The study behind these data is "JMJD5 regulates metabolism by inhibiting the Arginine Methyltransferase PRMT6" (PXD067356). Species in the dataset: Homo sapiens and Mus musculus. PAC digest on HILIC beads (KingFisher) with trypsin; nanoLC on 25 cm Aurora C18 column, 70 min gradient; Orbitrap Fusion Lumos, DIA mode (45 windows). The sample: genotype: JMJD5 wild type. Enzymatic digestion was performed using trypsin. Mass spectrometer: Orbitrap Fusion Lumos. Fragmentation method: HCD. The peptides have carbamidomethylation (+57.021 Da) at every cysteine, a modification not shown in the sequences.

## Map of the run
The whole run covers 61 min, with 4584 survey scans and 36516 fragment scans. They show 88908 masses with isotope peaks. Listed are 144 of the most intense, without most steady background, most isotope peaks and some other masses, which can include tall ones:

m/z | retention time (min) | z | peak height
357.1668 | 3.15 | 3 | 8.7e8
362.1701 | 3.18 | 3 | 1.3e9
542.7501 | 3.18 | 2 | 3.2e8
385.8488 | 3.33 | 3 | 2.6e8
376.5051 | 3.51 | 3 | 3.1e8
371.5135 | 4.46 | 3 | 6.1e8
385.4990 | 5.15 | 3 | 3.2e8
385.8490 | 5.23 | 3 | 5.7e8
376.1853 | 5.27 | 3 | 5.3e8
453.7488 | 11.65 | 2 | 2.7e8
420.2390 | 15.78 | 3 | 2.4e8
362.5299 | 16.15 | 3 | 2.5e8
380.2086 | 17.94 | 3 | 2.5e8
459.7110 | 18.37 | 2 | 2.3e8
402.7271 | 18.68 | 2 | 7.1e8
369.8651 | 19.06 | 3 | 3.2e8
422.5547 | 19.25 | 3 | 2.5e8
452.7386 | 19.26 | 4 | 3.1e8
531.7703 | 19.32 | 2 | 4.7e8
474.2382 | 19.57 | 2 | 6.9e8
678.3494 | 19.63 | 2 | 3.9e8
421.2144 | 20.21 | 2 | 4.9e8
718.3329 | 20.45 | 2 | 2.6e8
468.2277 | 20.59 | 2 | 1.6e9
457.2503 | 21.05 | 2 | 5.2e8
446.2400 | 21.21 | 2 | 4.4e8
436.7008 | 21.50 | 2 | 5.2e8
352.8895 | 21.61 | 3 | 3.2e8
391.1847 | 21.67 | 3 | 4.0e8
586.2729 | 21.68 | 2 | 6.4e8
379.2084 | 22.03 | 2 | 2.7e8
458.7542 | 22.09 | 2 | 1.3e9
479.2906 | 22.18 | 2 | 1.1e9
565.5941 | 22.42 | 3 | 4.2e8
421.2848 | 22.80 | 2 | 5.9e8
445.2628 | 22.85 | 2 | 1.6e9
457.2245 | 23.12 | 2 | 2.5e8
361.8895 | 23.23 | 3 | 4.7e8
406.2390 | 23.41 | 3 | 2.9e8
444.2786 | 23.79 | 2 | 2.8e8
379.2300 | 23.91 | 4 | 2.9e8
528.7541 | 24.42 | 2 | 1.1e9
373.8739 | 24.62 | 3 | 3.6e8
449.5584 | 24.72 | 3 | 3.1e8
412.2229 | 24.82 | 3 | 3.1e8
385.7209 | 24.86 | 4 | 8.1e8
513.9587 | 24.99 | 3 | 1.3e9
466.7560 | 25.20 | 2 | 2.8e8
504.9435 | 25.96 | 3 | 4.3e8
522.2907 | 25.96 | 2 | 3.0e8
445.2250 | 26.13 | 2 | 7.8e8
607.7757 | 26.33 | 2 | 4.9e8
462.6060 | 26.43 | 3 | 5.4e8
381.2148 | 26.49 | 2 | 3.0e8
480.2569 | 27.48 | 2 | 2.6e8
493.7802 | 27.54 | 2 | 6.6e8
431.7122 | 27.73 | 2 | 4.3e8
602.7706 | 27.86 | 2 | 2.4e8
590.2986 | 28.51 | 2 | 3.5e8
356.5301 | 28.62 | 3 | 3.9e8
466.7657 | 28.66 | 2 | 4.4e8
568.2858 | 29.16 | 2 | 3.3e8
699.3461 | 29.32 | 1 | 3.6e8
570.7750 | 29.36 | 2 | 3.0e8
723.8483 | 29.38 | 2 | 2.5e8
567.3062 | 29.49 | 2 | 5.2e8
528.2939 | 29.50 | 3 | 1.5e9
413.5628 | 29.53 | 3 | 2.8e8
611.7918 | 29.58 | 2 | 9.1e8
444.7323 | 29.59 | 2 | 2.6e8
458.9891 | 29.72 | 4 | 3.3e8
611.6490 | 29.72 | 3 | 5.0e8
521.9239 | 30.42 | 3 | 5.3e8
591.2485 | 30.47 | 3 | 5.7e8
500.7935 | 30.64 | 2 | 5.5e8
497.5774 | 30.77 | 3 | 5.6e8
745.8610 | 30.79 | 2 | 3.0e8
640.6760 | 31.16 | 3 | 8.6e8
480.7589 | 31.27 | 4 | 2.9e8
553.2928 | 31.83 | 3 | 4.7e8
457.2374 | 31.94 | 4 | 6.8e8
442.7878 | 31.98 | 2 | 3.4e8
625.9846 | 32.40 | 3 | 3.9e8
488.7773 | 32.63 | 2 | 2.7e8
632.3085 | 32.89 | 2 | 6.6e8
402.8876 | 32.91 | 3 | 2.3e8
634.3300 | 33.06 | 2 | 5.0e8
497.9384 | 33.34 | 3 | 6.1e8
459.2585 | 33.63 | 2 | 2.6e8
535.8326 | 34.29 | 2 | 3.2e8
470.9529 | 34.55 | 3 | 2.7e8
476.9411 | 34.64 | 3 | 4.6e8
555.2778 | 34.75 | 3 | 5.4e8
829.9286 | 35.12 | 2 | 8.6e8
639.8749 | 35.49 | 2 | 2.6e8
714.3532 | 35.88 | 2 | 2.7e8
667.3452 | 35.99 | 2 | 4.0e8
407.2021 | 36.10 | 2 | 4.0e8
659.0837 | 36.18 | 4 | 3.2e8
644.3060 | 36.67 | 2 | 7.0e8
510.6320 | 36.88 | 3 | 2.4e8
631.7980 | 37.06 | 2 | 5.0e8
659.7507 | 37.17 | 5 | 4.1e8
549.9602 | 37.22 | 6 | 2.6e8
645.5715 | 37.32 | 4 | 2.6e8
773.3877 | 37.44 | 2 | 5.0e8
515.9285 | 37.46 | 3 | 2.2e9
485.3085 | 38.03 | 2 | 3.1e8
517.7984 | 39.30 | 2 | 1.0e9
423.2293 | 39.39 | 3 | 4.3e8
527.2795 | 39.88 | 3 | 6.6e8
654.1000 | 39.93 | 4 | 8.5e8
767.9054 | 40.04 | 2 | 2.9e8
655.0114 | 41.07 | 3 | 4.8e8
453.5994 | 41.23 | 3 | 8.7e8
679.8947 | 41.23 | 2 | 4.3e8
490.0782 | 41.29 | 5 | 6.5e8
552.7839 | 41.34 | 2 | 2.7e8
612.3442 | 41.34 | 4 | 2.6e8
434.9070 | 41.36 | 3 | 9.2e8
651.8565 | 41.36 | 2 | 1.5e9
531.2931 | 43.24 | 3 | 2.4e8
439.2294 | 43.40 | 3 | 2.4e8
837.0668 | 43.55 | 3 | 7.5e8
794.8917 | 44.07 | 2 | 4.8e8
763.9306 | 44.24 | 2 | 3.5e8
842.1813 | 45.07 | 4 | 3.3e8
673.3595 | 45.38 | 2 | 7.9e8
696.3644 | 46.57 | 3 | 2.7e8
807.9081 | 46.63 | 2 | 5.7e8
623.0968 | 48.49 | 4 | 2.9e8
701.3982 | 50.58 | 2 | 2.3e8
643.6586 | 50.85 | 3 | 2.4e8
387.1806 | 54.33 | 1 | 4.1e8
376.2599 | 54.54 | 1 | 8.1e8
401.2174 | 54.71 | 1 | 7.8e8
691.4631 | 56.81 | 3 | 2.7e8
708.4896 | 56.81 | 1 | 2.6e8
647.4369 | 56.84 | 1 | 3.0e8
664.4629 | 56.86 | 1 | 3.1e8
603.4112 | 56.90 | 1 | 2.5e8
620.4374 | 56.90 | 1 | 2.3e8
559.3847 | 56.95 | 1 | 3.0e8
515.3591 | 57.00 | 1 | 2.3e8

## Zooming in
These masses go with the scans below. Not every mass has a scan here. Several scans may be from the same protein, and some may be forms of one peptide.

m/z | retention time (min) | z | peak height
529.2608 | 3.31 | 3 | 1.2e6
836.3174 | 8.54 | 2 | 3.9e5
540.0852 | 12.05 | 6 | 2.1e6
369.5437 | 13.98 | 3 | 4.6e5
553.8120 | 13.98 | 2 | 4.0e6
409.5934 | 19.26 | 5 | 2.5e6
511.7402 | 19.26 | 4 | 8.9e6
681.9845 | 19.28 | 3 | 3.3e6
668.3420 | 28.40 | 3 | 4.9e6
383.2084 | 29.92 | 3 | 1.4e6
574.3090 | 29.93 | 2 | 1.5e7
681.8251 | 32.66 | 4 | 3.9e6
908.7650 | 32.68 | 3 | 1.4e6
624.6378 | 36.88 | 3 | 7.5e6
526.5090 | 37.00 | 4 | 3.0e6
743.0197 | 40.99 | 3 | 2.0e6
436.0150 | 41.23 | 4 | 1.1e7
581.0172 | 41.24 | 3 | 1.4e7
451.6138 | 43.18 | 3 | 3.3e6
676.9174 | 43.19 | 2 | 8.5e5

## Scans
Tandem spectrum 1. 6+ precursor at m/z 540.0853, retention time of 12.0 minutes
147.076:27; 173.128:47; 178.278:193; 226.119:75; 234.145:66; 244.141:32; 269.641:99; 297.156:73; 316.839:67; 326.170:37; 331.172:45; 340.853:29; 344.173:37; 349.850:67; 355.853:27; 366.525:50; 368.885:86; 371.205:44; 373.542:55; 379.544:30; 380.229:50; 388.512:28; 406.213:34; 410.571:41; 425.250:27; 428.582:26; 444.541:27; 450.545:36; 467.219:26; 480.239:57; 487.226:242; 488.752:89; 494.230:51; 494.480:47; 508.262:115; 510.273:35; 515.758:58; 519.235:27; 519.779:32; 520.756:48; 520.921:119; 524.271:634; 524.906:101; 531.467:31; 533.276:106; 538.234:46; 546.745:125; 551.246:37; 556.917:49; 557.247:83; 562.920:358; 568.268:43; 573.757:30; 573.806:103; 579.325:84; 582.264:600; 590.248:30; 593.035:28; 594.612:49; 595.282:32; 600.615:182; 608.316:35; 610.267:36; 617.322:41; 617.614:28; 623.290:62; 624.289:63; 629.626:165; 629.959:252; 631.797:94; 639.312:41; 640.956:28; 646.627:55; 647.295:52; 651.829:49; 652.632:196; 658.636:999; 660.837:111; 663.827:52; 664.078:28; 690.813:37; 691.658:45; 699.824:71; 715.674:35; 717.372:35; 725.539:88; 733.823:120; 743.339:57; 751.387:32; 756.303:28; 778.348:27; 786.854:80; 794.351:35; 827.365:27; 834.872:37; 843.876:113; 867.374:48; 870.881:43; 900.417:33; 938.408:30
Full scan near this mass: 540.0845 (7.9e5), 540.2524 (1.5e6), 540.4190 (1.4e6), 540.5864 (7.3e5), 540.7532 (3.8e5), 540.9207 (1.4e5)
Potential peptides:
#1 SRSSS(ph)PGKPQAVSSLNSSHSRSHGNDHHSK - 65%
#2 SRSS(ph)SPGKPQAVSSLNSSHSRSHGNDHHSK - 30%
Same sequence; the site is what is uncertain.
Annotation for the leading candidate: 226.119 [int(PQ)]; 234.145 [y2]; 244.141 [b2]; 297.156 [int(PQA)]; 331.172 [b3]; 371.205 [y3]; 380.229 [int(PGKP)]; 388.512 [b11 3+]; 425.250 [int(KPQA)]; 450.545 [b13 3+]; 487.226 [b5-H3PO4]; 508.262 [y4]; 524.906 [y14 3+]; 533.276 [b11-H3PO4 2+]; 538.234 [b10-NH3 2+]; 546.745 [b10 2+]; 562.920 [y15 3+]; 573.757 [b11-NH3 2+]; 579.325 [int(PGKPQA)]; 582.264 [b11 2+]; 600.615 [y16 3+]; 623.290 [y5]; 629.626 [y17 3+]; 629.959 [y17 3+ 13C]; 631.797 [b12 2+]; 658.636 [y18 3+]; 690.813 [y12-H2O 2+]; 691.658 [y19 3+]; 699.824 [y12 2+]; 743.339 [y13 2+]; 778.348 [y14-NH3 2+]; 786.854 [y14 2+]; 794.351 [y7]; 834.872 [y15-H2O 2+]; 843.876 [y15 2+]; 867.374 [b8]; 900.417 [y16 2+]

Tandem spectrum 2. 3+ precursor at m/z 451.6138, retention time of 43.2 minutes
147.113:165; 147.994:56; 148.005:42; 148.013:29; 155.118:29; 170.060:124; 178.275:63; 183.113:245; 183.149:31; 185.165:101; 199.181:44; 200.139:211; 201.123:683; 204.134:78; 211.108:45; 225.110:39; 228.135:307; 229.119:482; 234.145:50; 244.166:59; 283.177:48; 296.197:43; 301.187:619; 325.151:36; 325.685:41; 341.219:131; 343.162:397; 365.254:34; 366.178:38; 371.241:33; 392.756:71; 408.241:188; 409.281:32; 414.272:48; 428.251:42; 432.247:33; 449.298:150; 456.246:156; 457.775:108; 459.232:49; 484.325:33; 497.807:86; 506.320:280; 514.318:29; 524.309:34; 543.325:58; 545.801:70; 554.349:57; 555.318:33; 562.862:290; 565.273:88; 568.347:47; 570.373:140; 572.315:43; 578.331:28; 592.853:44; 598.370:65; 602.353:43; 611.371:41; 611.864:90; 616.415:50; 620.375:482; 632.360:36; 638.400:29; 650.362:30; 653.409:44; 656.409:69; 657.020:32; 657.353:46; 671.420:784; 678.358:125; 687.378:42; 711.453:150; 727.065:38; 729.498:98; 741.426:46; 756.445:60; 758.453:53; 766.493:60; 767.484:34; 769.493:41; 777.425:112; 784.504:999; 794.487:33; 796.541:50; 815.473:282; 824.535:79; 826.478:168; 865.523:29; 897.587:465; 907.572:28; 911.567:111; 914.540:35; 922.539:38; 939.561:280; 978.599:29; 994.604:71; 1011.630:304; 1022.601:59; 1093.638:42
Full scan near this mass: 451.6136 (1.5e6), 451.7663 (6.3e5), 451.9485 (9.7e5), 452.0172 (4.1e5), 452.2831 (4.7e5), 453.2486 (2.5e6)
Potential peptides:
#1 IDLNLLTRIPGK - 99%
Annotation: 147.113 [y1]; 200.139 [int(LN-CO)]; 201.123 [a2]; 204.134 [y2]; 211.108 [b2-H2O]; 228.135 [int(LN)]; 229.119 [b2]; 283.177 [y3-H2O]; 301.187 [y3]; 341.219 [int(LNL)]; 343.162 [int(DLN)]; 371.241 [int(LTR)]; 392.756 [y7 2+]; 414.272 [y4]; 428.251 [a4]; 449.298 [y8 2+]; 456.246 [b4]; 484.325 [int(LLTR)]; 497.807 [y9-NH3 2+]; 506.320 [y9 2+]; 554.349 [y10-NH3 2+]; 562.862 [y10 2+]; 570.373 [y5]; 611.371 [y11-H2O 2+]; 611.864 [y11-NH3 2+]; 620.375 [y11 2+]; 653.409 [y6-H2O]; 671.420 [y6]; 766.493 [y7-H2O]; 767.484 [y7-NH3]; 784.504 [y7]; 897.587 [y8]; 911.567 [a8]; 922.539 [b8-NH3]; 939.561 [b8]; 994.604 [y9-NH3]; 1011.630 [y9]

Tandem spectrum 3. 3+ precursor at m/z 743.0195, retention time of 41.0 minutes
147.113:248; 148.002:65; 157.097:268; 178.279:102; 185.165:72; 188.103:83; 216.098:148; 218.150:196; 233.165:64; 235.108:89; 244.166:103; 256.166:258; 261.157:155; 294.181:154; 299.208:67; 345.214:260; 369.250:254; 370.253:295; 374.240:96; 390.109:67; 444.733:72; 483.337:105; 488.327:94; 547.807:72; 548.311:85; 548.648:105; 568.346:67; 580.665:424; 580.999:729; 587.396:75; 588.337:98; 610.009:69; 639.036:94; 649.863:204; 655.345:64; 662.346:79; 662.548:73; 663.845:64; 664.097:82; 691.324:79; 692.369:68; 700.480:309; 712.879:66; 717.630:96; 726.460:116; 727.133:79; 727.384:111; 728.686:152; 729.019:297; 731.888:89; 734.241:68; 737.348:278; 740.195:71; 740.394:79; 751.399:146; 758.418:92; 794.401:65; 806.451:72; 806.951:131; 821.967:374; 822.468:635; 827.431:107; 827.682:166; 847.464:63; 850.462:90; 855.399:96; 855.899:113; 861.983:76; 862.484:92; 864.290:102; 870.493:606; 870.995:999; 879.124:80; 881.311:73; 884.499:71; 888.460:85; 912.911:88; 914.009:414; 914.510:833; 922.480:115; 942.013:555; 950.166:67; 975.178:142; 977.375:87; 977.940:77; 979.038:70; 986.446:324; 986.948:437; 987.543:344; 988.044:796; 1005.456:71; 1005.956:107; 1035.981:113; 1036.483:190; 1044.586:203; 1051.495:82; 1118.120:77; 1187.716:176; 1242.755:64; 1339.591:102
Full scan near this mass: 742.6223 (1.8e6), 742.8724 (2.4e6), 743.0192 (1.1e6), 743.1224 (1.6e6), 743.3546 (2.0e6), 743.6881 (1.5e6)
Potential peptides:
#1 (carb)-LVFDDRNYSADHYLQEAK - 40%
Annotation: 147.113 [y1]; 157.097 [b1]; 218.150 [y2]; 256.166 [b2]; 444.733 [y7 2+]; 588.337 [y5]; 737.348 [precursor-NH3 3+]; 751.399 [y6]; 855.399 [y14 2+]; 855.899 [y14 2+ 13C]; 888.460 [y7]; 912.911 [y15 2+]; 977.940 [y16-NH3 2+]; 986.446 [y16 2+]; 986.948 [y16 2+ 13C]; 1005.456 [b16 2+]; 1005.956 [b16 2+ 13C]; 1035.981 [y17 2+]; 1036.483 [y17 2+ 13C]; 1339.591 [b11]

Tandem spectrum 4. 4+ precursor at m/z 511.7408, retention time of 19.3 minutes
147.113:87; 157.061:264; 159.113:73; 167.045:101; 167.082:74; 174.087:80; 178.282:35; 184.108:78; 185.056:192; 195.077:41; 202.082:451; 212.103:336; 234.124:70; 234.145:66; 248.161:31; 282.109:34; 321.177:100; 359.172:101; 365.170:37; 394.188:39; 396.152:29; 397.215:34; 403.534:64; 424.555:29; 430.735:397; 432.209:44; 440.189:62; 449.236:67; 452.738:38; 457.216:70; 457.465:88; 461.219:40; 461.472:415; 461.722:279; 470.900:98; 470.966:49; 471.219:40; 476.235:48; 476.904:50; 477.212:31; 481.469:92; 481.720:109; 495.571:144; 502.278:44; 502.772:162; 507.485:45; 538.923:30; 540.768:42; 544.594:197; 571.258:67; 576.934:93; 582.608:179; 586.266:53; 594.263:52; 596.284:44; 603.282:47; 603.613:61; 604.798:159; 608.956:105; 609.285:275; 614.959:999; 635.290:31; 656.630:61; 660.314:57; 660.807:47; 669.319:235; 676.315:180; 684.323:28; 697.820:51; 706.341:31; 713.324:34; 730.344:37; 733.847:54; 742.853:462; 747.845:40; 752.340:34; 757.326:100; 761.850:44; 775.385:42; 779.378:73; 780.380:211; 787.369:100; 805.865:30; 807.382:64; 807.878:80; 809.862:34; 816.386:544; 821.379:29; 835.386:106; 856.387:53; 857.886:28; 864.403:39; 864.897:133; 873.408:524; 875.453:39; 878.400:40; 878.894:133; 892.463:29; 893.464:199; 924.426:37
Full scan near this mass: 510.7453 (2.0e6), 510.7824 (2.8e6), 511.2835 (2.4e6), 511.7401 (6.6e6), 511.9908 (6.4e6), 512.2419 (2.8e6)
Potential peptides:
#1 SNPNFFEQRHGGSHQSSK - 99%
Annotation: 147.113 [y1]; 174.087 [a2]; 184.108 [int(NP-CO)]; 185.056 [b2-NH3]; 202.082 [b2]; 212.103 [int(NP)]; 234.145 [y2]; 282.109 [b3-NH3]; 321.177 [y3]; 359.172 [int(PNF)]; 394.188 [y8 2+]; 396.152 [b4-NH3]; 403.534 [y11 3+]; 432.209 [y4-NH3]; 440.189 [int(SHQS)]; 449.236 [y4]; 461.472 [y16 4+]; 461.722 [y16 4+ 13C]; 495.571 [y13 3+]; 507.485 [precursor-NH3 4+]; 540.768 [y10 2+]; 544.594 [y14 3+]; 582.608 [y15 3+]; 596.284 [y11-NH3 2+]; 604.798 [y11 2+]; 614.959 [y16 3+]; 660.314 [y12-H2O 2+]; 660.807 [y12-NH3 2+]; 669.319 [y12 2+]; 713.324 [y7-NH3]; 730.344 [y7]; 733.847 [y13-H2O 2+]; 742.853 [y13 2+]; 787.369 [y8]; 807.382 [y14-H2O 2+]; 807.878 [y14-NH3 2+]; 816.386 [y14 2+]; 864.403 [y15-H2O 2+]; 864.897 [y15-NH3 2+]; 873.408 [y15 2+]; 924.426 [y9]

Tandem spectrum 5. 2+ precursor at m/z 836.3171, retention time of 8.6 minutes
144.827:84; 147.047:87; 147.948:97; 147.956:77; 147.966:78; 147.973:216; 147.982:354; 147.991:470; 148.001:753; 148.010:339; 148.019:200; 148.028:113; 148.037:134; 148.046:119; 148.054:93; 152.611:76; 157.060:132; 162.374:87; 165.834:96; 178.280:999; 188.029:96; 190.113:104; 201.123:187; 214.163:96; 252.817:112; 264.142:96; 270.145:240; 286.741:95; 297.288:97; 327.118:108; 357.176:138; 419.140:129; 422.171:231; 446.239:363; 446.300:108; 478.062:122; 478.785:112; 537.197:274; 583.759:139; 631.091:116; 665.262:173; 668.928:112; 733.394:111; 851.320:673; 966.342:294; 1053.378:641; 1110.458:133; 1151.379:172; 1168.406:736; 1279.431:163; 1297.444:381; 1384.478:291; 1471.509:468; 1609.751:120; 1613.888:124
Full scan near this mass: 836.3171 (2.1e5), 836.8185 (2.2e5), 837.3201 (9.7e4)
Potential peptides:
#1 LSSSEDSDGEQDCDK - 99%
Annotation: 201.123 [b2]; 270.145 [b3-H2O]; 357.176 [b4-H2O]; 419.140 [int(SSED)]; 422.171 [y3]; 537.197 [y4]; 851.320 [y7]; 966.342 [y8]; 1053.378 [y9]; 1151.379 [y10-NH3]; 1168.406 [y10]; 1279.431 [y11-H2O]; 1297.444 [y11]; 1384.478 [y12]; 1471.509 [y13]

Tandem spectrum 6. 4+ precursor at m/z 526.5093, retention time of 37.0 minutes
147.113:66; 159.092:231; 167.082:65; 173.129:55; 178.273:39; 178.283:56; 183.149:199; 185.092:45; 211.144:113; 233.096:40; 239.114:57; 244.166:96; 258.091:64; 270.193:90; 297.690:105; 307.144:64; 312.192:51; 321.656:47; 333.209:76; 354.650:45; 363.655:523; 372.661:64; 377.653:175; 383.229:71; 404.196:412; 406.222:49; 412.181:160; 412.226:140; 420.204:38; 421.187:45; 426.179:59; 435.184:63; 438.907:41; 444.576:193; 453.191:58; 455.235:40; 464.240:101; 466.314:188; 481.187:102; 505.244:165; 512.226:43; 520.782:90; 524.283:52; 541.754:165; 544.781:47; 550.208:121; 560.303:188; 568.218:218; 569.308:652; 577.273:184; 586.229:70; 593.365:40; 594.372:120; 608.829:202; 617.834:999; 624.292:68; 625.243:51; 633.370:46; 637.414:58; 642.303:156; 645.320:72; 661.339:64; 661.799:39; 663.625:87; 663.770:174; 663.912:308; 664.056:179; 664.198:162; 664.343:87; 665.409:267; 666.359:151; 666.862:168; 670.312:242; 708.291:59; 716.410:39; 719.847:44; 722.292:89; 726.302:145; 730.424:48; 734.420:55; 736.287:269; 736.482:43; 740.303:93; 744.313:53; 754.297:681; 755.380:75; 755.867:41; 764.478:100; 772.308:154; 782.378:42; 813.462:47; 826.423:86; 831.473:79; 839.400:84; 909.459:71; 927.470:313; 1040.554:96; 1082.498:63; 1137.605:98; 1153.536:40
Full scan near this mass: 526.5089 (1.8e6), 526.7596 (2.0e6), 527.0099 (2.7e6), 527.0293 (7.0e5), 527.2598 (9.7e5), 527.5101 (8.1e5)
Potential peptides:
#1 EMTHSWPPPLTAIHTPCK - 99%
Annotation: 147.113 [y1]; 159.092 [immonium W]; 183.149 [int(PL-CO)]; 211.144 [int(PL)]; 233.096 [a2]; 239.114 [int(TH)]; 258.091 [int(PC)]; 307.144 [y2]; 312.192 [int(PLT)]; 321.656 [y5 2+]; 377.653 [b6-H2O 2+]; 383.229 [int(PLTA)]; 404.196 [y3]; 412.226 [y11 3+]; 426.179 [b7-H2O 2+]; 435.184 [b7 2+]; 444.576 [y12 3+]; 455.235 [y8-H2O 2+]; 464.240 [y8 2+]; 481.187 [b4-H2O]; 505.244 [y4]; 512.226 [int(THSW)]; 520.782 [y9 2+]; 560.303 [y10-H2O 2+]; 568.218 [b5-H2O]; 569.308 [y10 2+]; 586.229 [b5]; 593.365 [int(PPLTAI)]; 608.829 [y11-H2O 2+]; 617.834 [y11 2+]; 624.292 [y5-H2O]; 633.370 [int(PLTAIH)]; 642.303 [y5]; 666.359 [y12 2+]; 666.862 [y12 2+ 13C]; 744.313 [a6]; 754.297 [b6-H2O]; 755.380 [y6]; 772.308 [b6]; 826.423 [y7]; 909.459 [y8-H2O]; 927.470 [y8]; 1040.554 [y9]; 1137.605 [y10]

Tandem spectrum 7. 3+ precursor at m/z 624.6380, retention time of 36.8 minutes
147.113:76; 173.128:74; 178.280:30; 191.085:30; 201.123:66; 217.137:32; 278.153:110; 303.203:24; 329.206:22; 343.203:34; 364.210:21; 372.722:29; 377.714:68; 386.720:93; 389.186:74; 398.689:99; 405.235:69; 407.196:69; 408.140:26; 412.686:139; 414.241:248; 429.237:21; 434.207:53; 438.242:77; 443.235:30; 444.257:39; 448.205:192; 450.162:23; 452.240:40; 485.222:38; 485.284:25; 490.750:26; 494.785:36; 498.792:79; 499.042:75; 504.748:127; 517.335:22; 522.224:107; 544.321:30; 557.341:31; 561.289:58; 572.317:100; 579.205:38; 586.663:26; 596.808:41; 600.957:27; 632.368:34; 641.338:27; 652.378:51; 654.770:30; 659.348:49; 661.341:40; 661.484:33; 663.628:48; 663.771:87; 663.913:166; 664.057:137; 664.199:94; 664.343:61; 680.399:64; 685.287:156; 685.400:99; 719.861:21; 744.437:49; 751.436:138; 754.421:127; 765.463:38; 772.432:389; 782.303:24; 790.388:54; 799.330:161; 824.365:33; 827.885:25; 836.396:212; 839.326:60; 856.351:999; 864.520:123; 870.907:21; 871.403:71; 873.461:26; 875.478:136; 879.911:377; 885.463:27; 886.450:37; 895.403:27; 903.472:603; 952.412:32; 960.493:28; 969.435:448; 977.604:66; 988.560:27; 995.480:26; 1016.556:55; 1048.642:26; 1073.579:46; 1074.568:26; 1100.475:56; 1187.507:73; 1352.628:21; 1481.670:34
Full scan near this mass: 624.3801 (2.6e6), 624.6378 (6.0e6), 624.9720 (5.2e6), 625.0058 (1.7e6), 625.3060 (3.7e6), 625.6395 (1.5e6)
Potential peptides:
#1 LSSRIQSMLGNYDEMK - 99%
Annotation: 147.113 [y1]; 173.128 [a2]; 201.123 [b2]; 278.153 [y2]; 343.203 [b6 2+]; 377.714 [b7-H2O 2+]; 386.720 [b7 2+]; 389.186 [y3-H2O]; 407.196 [y3]; 408.140 [int(YDE)]; 443.235 [b8-H2O 2+]; 444.257 [b4]; 450.162 [int(GNYD)]; 452.240 [b8 2+]; 485.222 [y8 2+]; 485.284 [int(SRIQ)]; 522.224 [y4]; 557.341 [b5]; 685.287 [y5]; 685.400 [b6]; 744.437 [a7]; 754.421 [b7-H2O]; 772.432 [b7]; 782.303 [y6-NH3]; 799.330 [y6]; 827.885 [y14-NH3 2+]; 836.396 [y14 2+]; 839.326 [y7-NH3]; 856.351 [y7]; 870.907 [y15-H2O 2+]; 871.403 [y15-NH3 2+]; 875.478 [a8]; 879.911 [y15 2+]; 885.463 [b8-H2O]; 886.450 [b8-NH3]; 903.472 [b8]; 952.412 [y8-NH3]; 969.435 [y8]; 988.560 [a9]; 1016.556 [b9]; 1073.579 [b10]; 1100.475 [y9]; 1187.507 [y10]

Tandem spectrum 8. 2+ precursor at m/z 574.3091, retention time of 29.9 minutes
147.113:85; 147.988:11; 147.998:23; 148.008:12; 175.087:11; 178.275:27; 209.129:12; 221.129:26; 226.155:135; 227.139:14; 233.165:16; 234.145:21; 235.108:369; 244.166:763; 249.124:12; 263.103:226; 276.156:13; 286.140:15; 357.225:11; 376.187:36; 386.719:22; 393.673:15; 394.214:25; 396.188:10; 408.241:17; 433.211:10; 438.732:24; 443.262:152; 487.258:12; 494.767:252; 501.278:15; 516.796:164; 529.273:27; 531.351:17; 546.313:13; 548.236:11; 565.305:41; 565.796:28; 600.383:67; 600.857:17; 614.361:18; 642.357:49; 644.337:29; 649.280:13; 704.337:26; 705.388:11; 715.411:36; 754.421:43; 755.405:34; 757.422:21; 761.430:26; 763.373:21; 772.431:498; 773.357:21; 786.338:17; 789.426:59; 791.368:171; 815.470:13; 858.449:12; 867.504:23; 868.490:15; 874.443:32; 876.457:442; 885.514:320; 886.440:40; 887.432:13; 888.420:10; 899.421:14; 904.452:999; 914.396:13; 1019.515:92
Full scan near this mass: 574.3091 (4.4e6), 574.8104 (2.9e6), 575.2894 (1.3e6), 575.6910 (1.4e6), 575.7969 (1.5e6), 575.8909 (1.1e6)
Potential peptides:
#1 DFIGDRSIPK - 99%
Annotation: 147.113 [y1]; 226.155 [y2-H2O]; 227.139 [y2-NH3]; 235.108 [a2]; 244.166 [y2]; 263.103 [b2]; 286.140 [int(IGD)]; 357.225 [int(RSI)]; 376.187 [b3]; 386.719 [y7 2+]; 396.188 [b7 2+]; 433.211 [b4]; 443.262 [y8 2+]; 516.796 [y9 2+]; 548.236 [b5]; 565.305 [precursor-H2O 2+]; 565.796 [precursor-NH3 2+]; 600.383 [y5]; 704.337 [b6]; 715.411 [y6]; 754.421 [y7-H2O]; 755.405 [y7-NH3]; 763.373 [a7]; 772.431 [y7]; 773.357 [b7-H2O]; 791.368 [b7]; 867.504 [y8-H2O]; 868.490 [y8-NH3]; 876.457 [a8]; 885.514 [y8]; 886.440 [b8-H2O]; 887.432 [b8-NH3]; 904.452 [b8]

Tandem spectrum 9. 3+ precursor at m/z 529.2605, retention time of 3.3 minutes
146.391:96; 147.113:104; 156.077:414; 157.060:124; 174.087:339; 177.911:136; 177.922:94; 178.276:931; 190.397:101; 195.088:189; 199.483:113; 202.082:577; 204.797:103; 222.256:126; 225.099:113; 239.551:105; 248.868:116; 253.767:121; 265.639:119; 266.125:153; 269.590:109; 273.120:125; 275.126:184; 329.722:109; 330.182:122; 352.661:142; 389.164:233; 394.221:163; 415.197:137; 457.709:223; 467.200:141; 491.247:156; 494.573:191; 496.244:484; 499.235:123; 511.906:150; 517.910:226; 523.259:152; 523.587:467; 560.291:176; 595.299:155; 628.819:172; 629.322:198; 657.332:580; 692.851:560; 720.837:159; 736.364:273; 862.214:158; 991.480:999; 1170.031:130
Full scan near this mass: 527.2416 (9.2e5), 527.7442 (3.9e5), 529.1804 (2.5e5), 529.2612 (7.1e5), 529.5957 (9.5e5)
Potential peptides:
#1 NSAGHKPSSNRESSK - 99%
Annotation: 147.113 [y1]; 174.087 [a2]; 195.088 [int(GH)]; 202.082 [b2]; 225.099 [b5-H2O 2+]; 266.125 [int(AGH)]; 273.120 [b3]; 394.221 [int(AGHK)]; 467.200 [b5]; 491.247 [y14 3+]; 496.244 [y9 2+]; 523.259 [precursor-H2O 3+]; 523.587 [precursor-NH3 3+]; 560.291 [y10 2+]; 595.299 [b6]; 628.819 [y11 2+]; 629.322 [y11 2+ 13C]; 657.332 [y12 2+]; 692.851 [y13 2+]; 736.364 [y14 2+]; 991.480 [y9]

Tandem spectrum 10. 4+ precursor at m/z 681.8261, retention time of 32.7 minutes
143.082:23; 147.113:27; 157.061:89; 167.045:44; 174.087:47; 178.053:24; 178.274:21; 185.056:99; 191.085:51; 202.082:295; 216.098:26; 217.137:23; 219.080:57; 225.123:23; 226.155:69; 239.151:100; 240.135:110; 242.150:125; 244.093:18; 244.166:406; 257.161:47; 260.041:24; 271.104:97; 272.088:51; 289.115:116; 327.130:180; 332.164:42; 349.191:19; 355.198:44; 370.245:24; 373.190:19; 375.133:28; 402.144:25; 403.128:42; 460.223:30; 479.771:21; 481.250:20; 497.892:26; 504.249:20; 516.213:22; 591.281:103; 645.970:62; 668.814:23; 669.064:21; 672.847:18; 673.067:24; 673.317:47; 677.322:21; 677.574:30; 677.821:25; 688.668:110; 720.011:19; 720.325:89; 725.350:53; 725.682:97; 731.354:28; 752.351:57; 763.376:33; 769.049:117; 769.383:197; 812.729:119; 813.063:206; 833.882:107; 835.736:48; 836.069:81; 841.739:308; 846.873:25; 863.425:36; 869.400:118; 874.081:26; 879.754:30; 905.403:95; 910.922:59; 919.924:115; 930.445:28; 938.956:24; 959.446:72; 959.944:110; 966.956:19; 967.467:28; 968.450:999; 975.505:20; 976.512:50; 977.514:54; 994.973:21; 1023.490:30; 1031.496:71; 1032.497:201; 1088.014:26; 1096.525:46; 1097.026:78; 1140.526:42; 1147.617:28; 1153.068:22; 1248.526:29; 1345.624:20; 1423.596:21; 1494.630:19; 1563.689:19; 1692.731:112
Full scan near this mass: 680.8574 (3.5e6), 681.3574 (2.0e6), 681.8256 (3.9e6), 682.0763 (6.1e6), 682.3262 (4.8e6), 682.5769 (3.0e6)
Potential peptides:
#1 SNSMLQKPTAYVRPMDGQESMEPK - 99%
Annotation: 147.113 [y1]; 174.087 [a2]; 185.056 [b2-NH3]; 191.085 [int(SM-CO)]; 202.082 [b2]; 219.080 [int(SM)]; 226.155 [y2-H2O]; 242.150 [int(LQ)]; 244.166 [y2]; 257.161 [int(QK)]; 271.104 [b3-H2O]; 272.088 [b3-NH3]; 289.115 [b3]; 332.164 [int(SML)]; 355.198 [y3-H2O]; 370.245 [int(LQK)]; 373.190 [int(MLQ)]; 402.144 [b4-H2O]; 403.128 [b4-NH3]; 460.223 [int(SMLQ)]; 504.249 [y4]; 516.213 [b5-NH3]; 591.281 [y5]; 645.970 [y17 3+]; 677.322 [precursor-H2O 4+]; 677.574 [precursor-NH3 4+]; 677.821 [precursor-NH3 4+ 13C]; 688.668 [y18 3+]; 720.325 [y6]; 731.354 [y19 3+]; 752.351 [y13 2+]; 769.049 [y20 3+]; 769.383 [y20 3+ 13C]; 812.729 [y21 3+]; 813.063 [y21 3+ 13C]; 833.882 [y14 2+]; 841.739 [y22 3+]; 869.400 [y15 2+]; 879.754 [y23 3+]; 905.403 [y8]; 910.922 [y16-H2O 2+]; 919.924 [y16 2+]; 930.445 [b17-NH3 2+]; 938.956 [b17 2+]; 959.446 [y17-H2O 2+]; 959.944 [y17-NH3 2+]; 968.450 [y17 2+]; 1023.490 [y18-H2O 2+]; 1032.497 [y18 2+]; 1088.014 [y19-NH3 2+]; 1096.525 [y19 2+]; 1097.026 [y19 2+ 13C]; 1153.068 [y20 2+]; 1248.526 [y11]

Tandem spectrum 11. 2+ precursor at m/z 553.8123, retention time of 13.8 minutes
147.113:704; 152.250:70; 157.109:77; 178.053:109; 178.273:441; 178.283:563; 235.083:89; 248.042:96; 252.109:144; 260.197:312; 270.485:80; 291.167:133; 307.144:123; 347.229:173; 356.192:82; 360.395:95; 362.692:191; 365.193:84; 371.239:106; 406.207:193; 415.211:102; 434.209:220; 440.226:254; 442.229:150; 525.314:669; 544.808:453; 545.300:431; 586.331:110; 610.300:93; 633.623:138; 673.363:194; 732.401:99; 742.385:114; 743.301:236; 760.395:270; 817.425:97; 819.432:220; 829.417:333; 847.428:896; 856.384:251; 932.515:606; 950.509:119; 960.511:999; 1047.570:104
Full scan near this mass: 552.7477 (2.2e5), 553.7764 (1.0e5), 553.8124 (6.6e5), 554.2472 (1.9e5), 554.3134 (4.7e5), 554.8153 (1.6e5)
Potential peptides:
#1 RTISQSSSLK - 99%
Annotation: 147.113 [y1]; 260.197 [y2]; 347.229 [y3]; 371.239 [b3]; 415.211 [b8-H2O 2+]; 544.808 [precursor-H2O 2+]; 545.300 [precursor-NH3 2+]; 586.331 [b5]; 673.363 [b6]; 732.401 [a7]; 742.385 [b7-H2O]; 760.395 [b7]; 819.432 [a8]; 829.417 [b8-H2O]; 847.428 [b8]; 932.515 [a9]; 950.509 [y9]; 960.511 [b9]

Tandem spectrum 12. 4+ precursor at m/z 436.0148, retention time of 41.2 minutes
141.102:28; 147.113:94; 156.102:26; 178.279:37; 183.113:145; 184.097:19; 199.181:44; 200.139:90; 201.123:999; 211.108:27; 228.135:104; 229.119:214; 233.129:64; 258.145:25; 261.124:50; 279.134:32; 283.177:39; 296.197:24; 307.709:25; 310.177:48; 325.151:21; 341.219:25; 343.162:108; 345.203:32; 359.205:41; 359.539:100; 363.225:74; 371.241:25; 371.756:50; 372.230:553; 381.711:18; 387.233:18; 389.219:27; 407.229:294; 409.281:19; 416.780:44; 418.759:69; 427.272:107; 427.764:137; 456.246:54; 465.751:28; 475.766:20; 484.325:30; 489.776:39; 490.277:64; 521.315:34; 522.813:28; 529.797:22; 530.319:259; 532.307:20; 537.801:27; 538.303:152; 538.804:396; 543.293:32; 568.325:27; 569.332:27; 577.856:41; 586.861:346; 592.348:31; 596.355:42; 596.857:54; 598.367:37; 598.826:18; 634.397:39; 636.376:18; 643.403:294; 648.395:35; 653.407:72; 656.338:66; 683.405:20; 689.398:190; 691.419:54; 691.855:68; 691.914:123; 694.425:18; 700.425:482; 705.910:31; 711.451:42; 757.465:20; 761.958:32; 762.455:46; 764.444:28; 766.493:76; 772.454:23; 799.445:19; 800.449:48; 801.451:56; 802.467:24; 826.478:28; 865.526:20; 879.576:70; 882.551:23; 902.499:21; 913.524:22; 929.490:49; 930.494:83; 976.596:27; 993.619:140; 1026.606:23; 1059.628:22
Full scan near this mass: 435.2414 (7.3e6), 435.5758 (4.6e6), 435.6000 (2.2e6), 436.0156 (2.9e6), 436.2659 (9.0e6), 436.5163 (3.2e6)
Compared with scan 2, the neutral mass is about 388.21 Da heavier. Recurring here: scan 2's b2, b4 and y1. Moved by the same mass, divided by the ion's charge: scan 2's y2 to 592.348 (y5 here), y3 to 689.398 (y6 here), y6 to 1059.628 (y9 here), y7 2+ to 586.861 (y10 2+ here), y8 2+ to 643.403 (y11 2+ here).
Potential peptides:
#1 IDLNLLTRIPGKPYK - 99%
Annotation: 147.113 [y1]; 200.139 [int(LN-CO)]; 201.123 [a2]; 211.108 [b2-H2O]; 228.135 [int(LN)]; 229.119 [b2]; 233.129 [int(PY-CO)]; 261.124 [int(PY)]; 283.177 [int(PGK)]; 310.177 [y2]; 341.219 [int(LNL)]; 343.162 [int(DLN)]; 345.203 [y6 2+]; 371.241 [int(LTR)]; 389.219 [y3-H2O]; 407.229 [y3]; 456.246 [b4]; 484.325 [int(LLTR)]; 521.315 [y9-H2O 2+]; 530.319 [y9 2+]; 543.293 [int(PGKPY)]; 569.332 [b5]; 577.856 [y10-H2O 2+]; 586.861 [y10 2+]; 592.348 [y5]; 634.397 [y11-H2O 2+]; 643.403 [y11 2+]; 689.398 [y6]; 691.419 [y12-H2O 2+]; 691.914 [y12-NH3 2+]; 700.425 [y12 2+]; 1059.628 [y9]

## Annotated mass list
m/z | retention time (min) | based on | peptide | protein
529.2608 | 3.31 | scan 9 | NSAGHKPSSNRESSK | AFF4
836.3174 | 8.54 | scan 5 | LSSSEDSDGEQDCDK | AFF4
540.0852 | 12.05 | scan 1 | SRSSS(ph)PGKPQAVSSLNSSHSRSHGNDHHSK (site uncertain) | AFF4
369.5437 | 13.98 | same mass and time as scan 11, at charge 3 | RTISQSSSLK | AFF4
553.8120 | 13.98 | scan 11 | RTISQSSSLK | AFF4
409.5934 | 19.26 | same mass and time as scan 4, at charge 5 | SNPNFFEQRHGGSHQSSK | AFF4
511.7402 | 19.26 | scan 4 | SNPNFFEQRHGGSHQSSK | AFF4
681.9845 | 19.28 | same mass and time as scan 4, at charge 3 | SNPNFFEQRHGGSHQSSK | AFF4
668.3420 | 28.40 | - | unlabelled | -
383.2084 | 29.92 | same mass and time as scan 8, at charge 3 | DFIGDRSIPK | AFF4
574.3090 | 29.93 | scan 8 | DFIGDRSIPK | AFF4
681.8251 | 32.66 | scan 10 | SNSMLQKPTAYVRPMDGQESMEPK | AFF4
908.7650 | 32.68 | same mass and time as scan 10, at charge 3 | SNSMLQKPTAYVRPMDGQESMEPK | AFF4
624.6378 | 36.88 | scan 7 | LSSRIQSMLGNYDEMK | AFF4
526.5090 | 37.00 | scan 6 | EMTHSWPPPLTAIHTPCK | AFF4
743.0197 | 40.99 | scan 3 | (carb)-LVFDDRNYSADHYLQEAK (only a guess) | AFF4, if the peptide is right
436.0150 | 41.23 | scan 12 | IDLNLLTRIPGKPYK | AFF4
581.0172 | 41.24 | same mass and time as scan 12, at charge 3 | IDLNLLTRIPGKPYK | AFF4
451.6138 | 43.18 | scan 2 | IDLNLLTRIPGK | AFF4
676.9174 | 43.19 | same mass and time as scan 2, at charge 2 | IDLNLLTRIPGK | AFF4

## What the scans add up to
- Scans 1, 2, 4, 5, 6, 7, 8, 9, 10, 11 and 12: 11 peptides of AF4/FMR2 family member 4 (AFF4, Q9UHB7). These scans cover residues 48-73, 90-107, 176-205, 246-269, 322-339, 386-400, 718-732, 788-802 and 833-842 of its 1163 residues. Scan 3 may belong here too.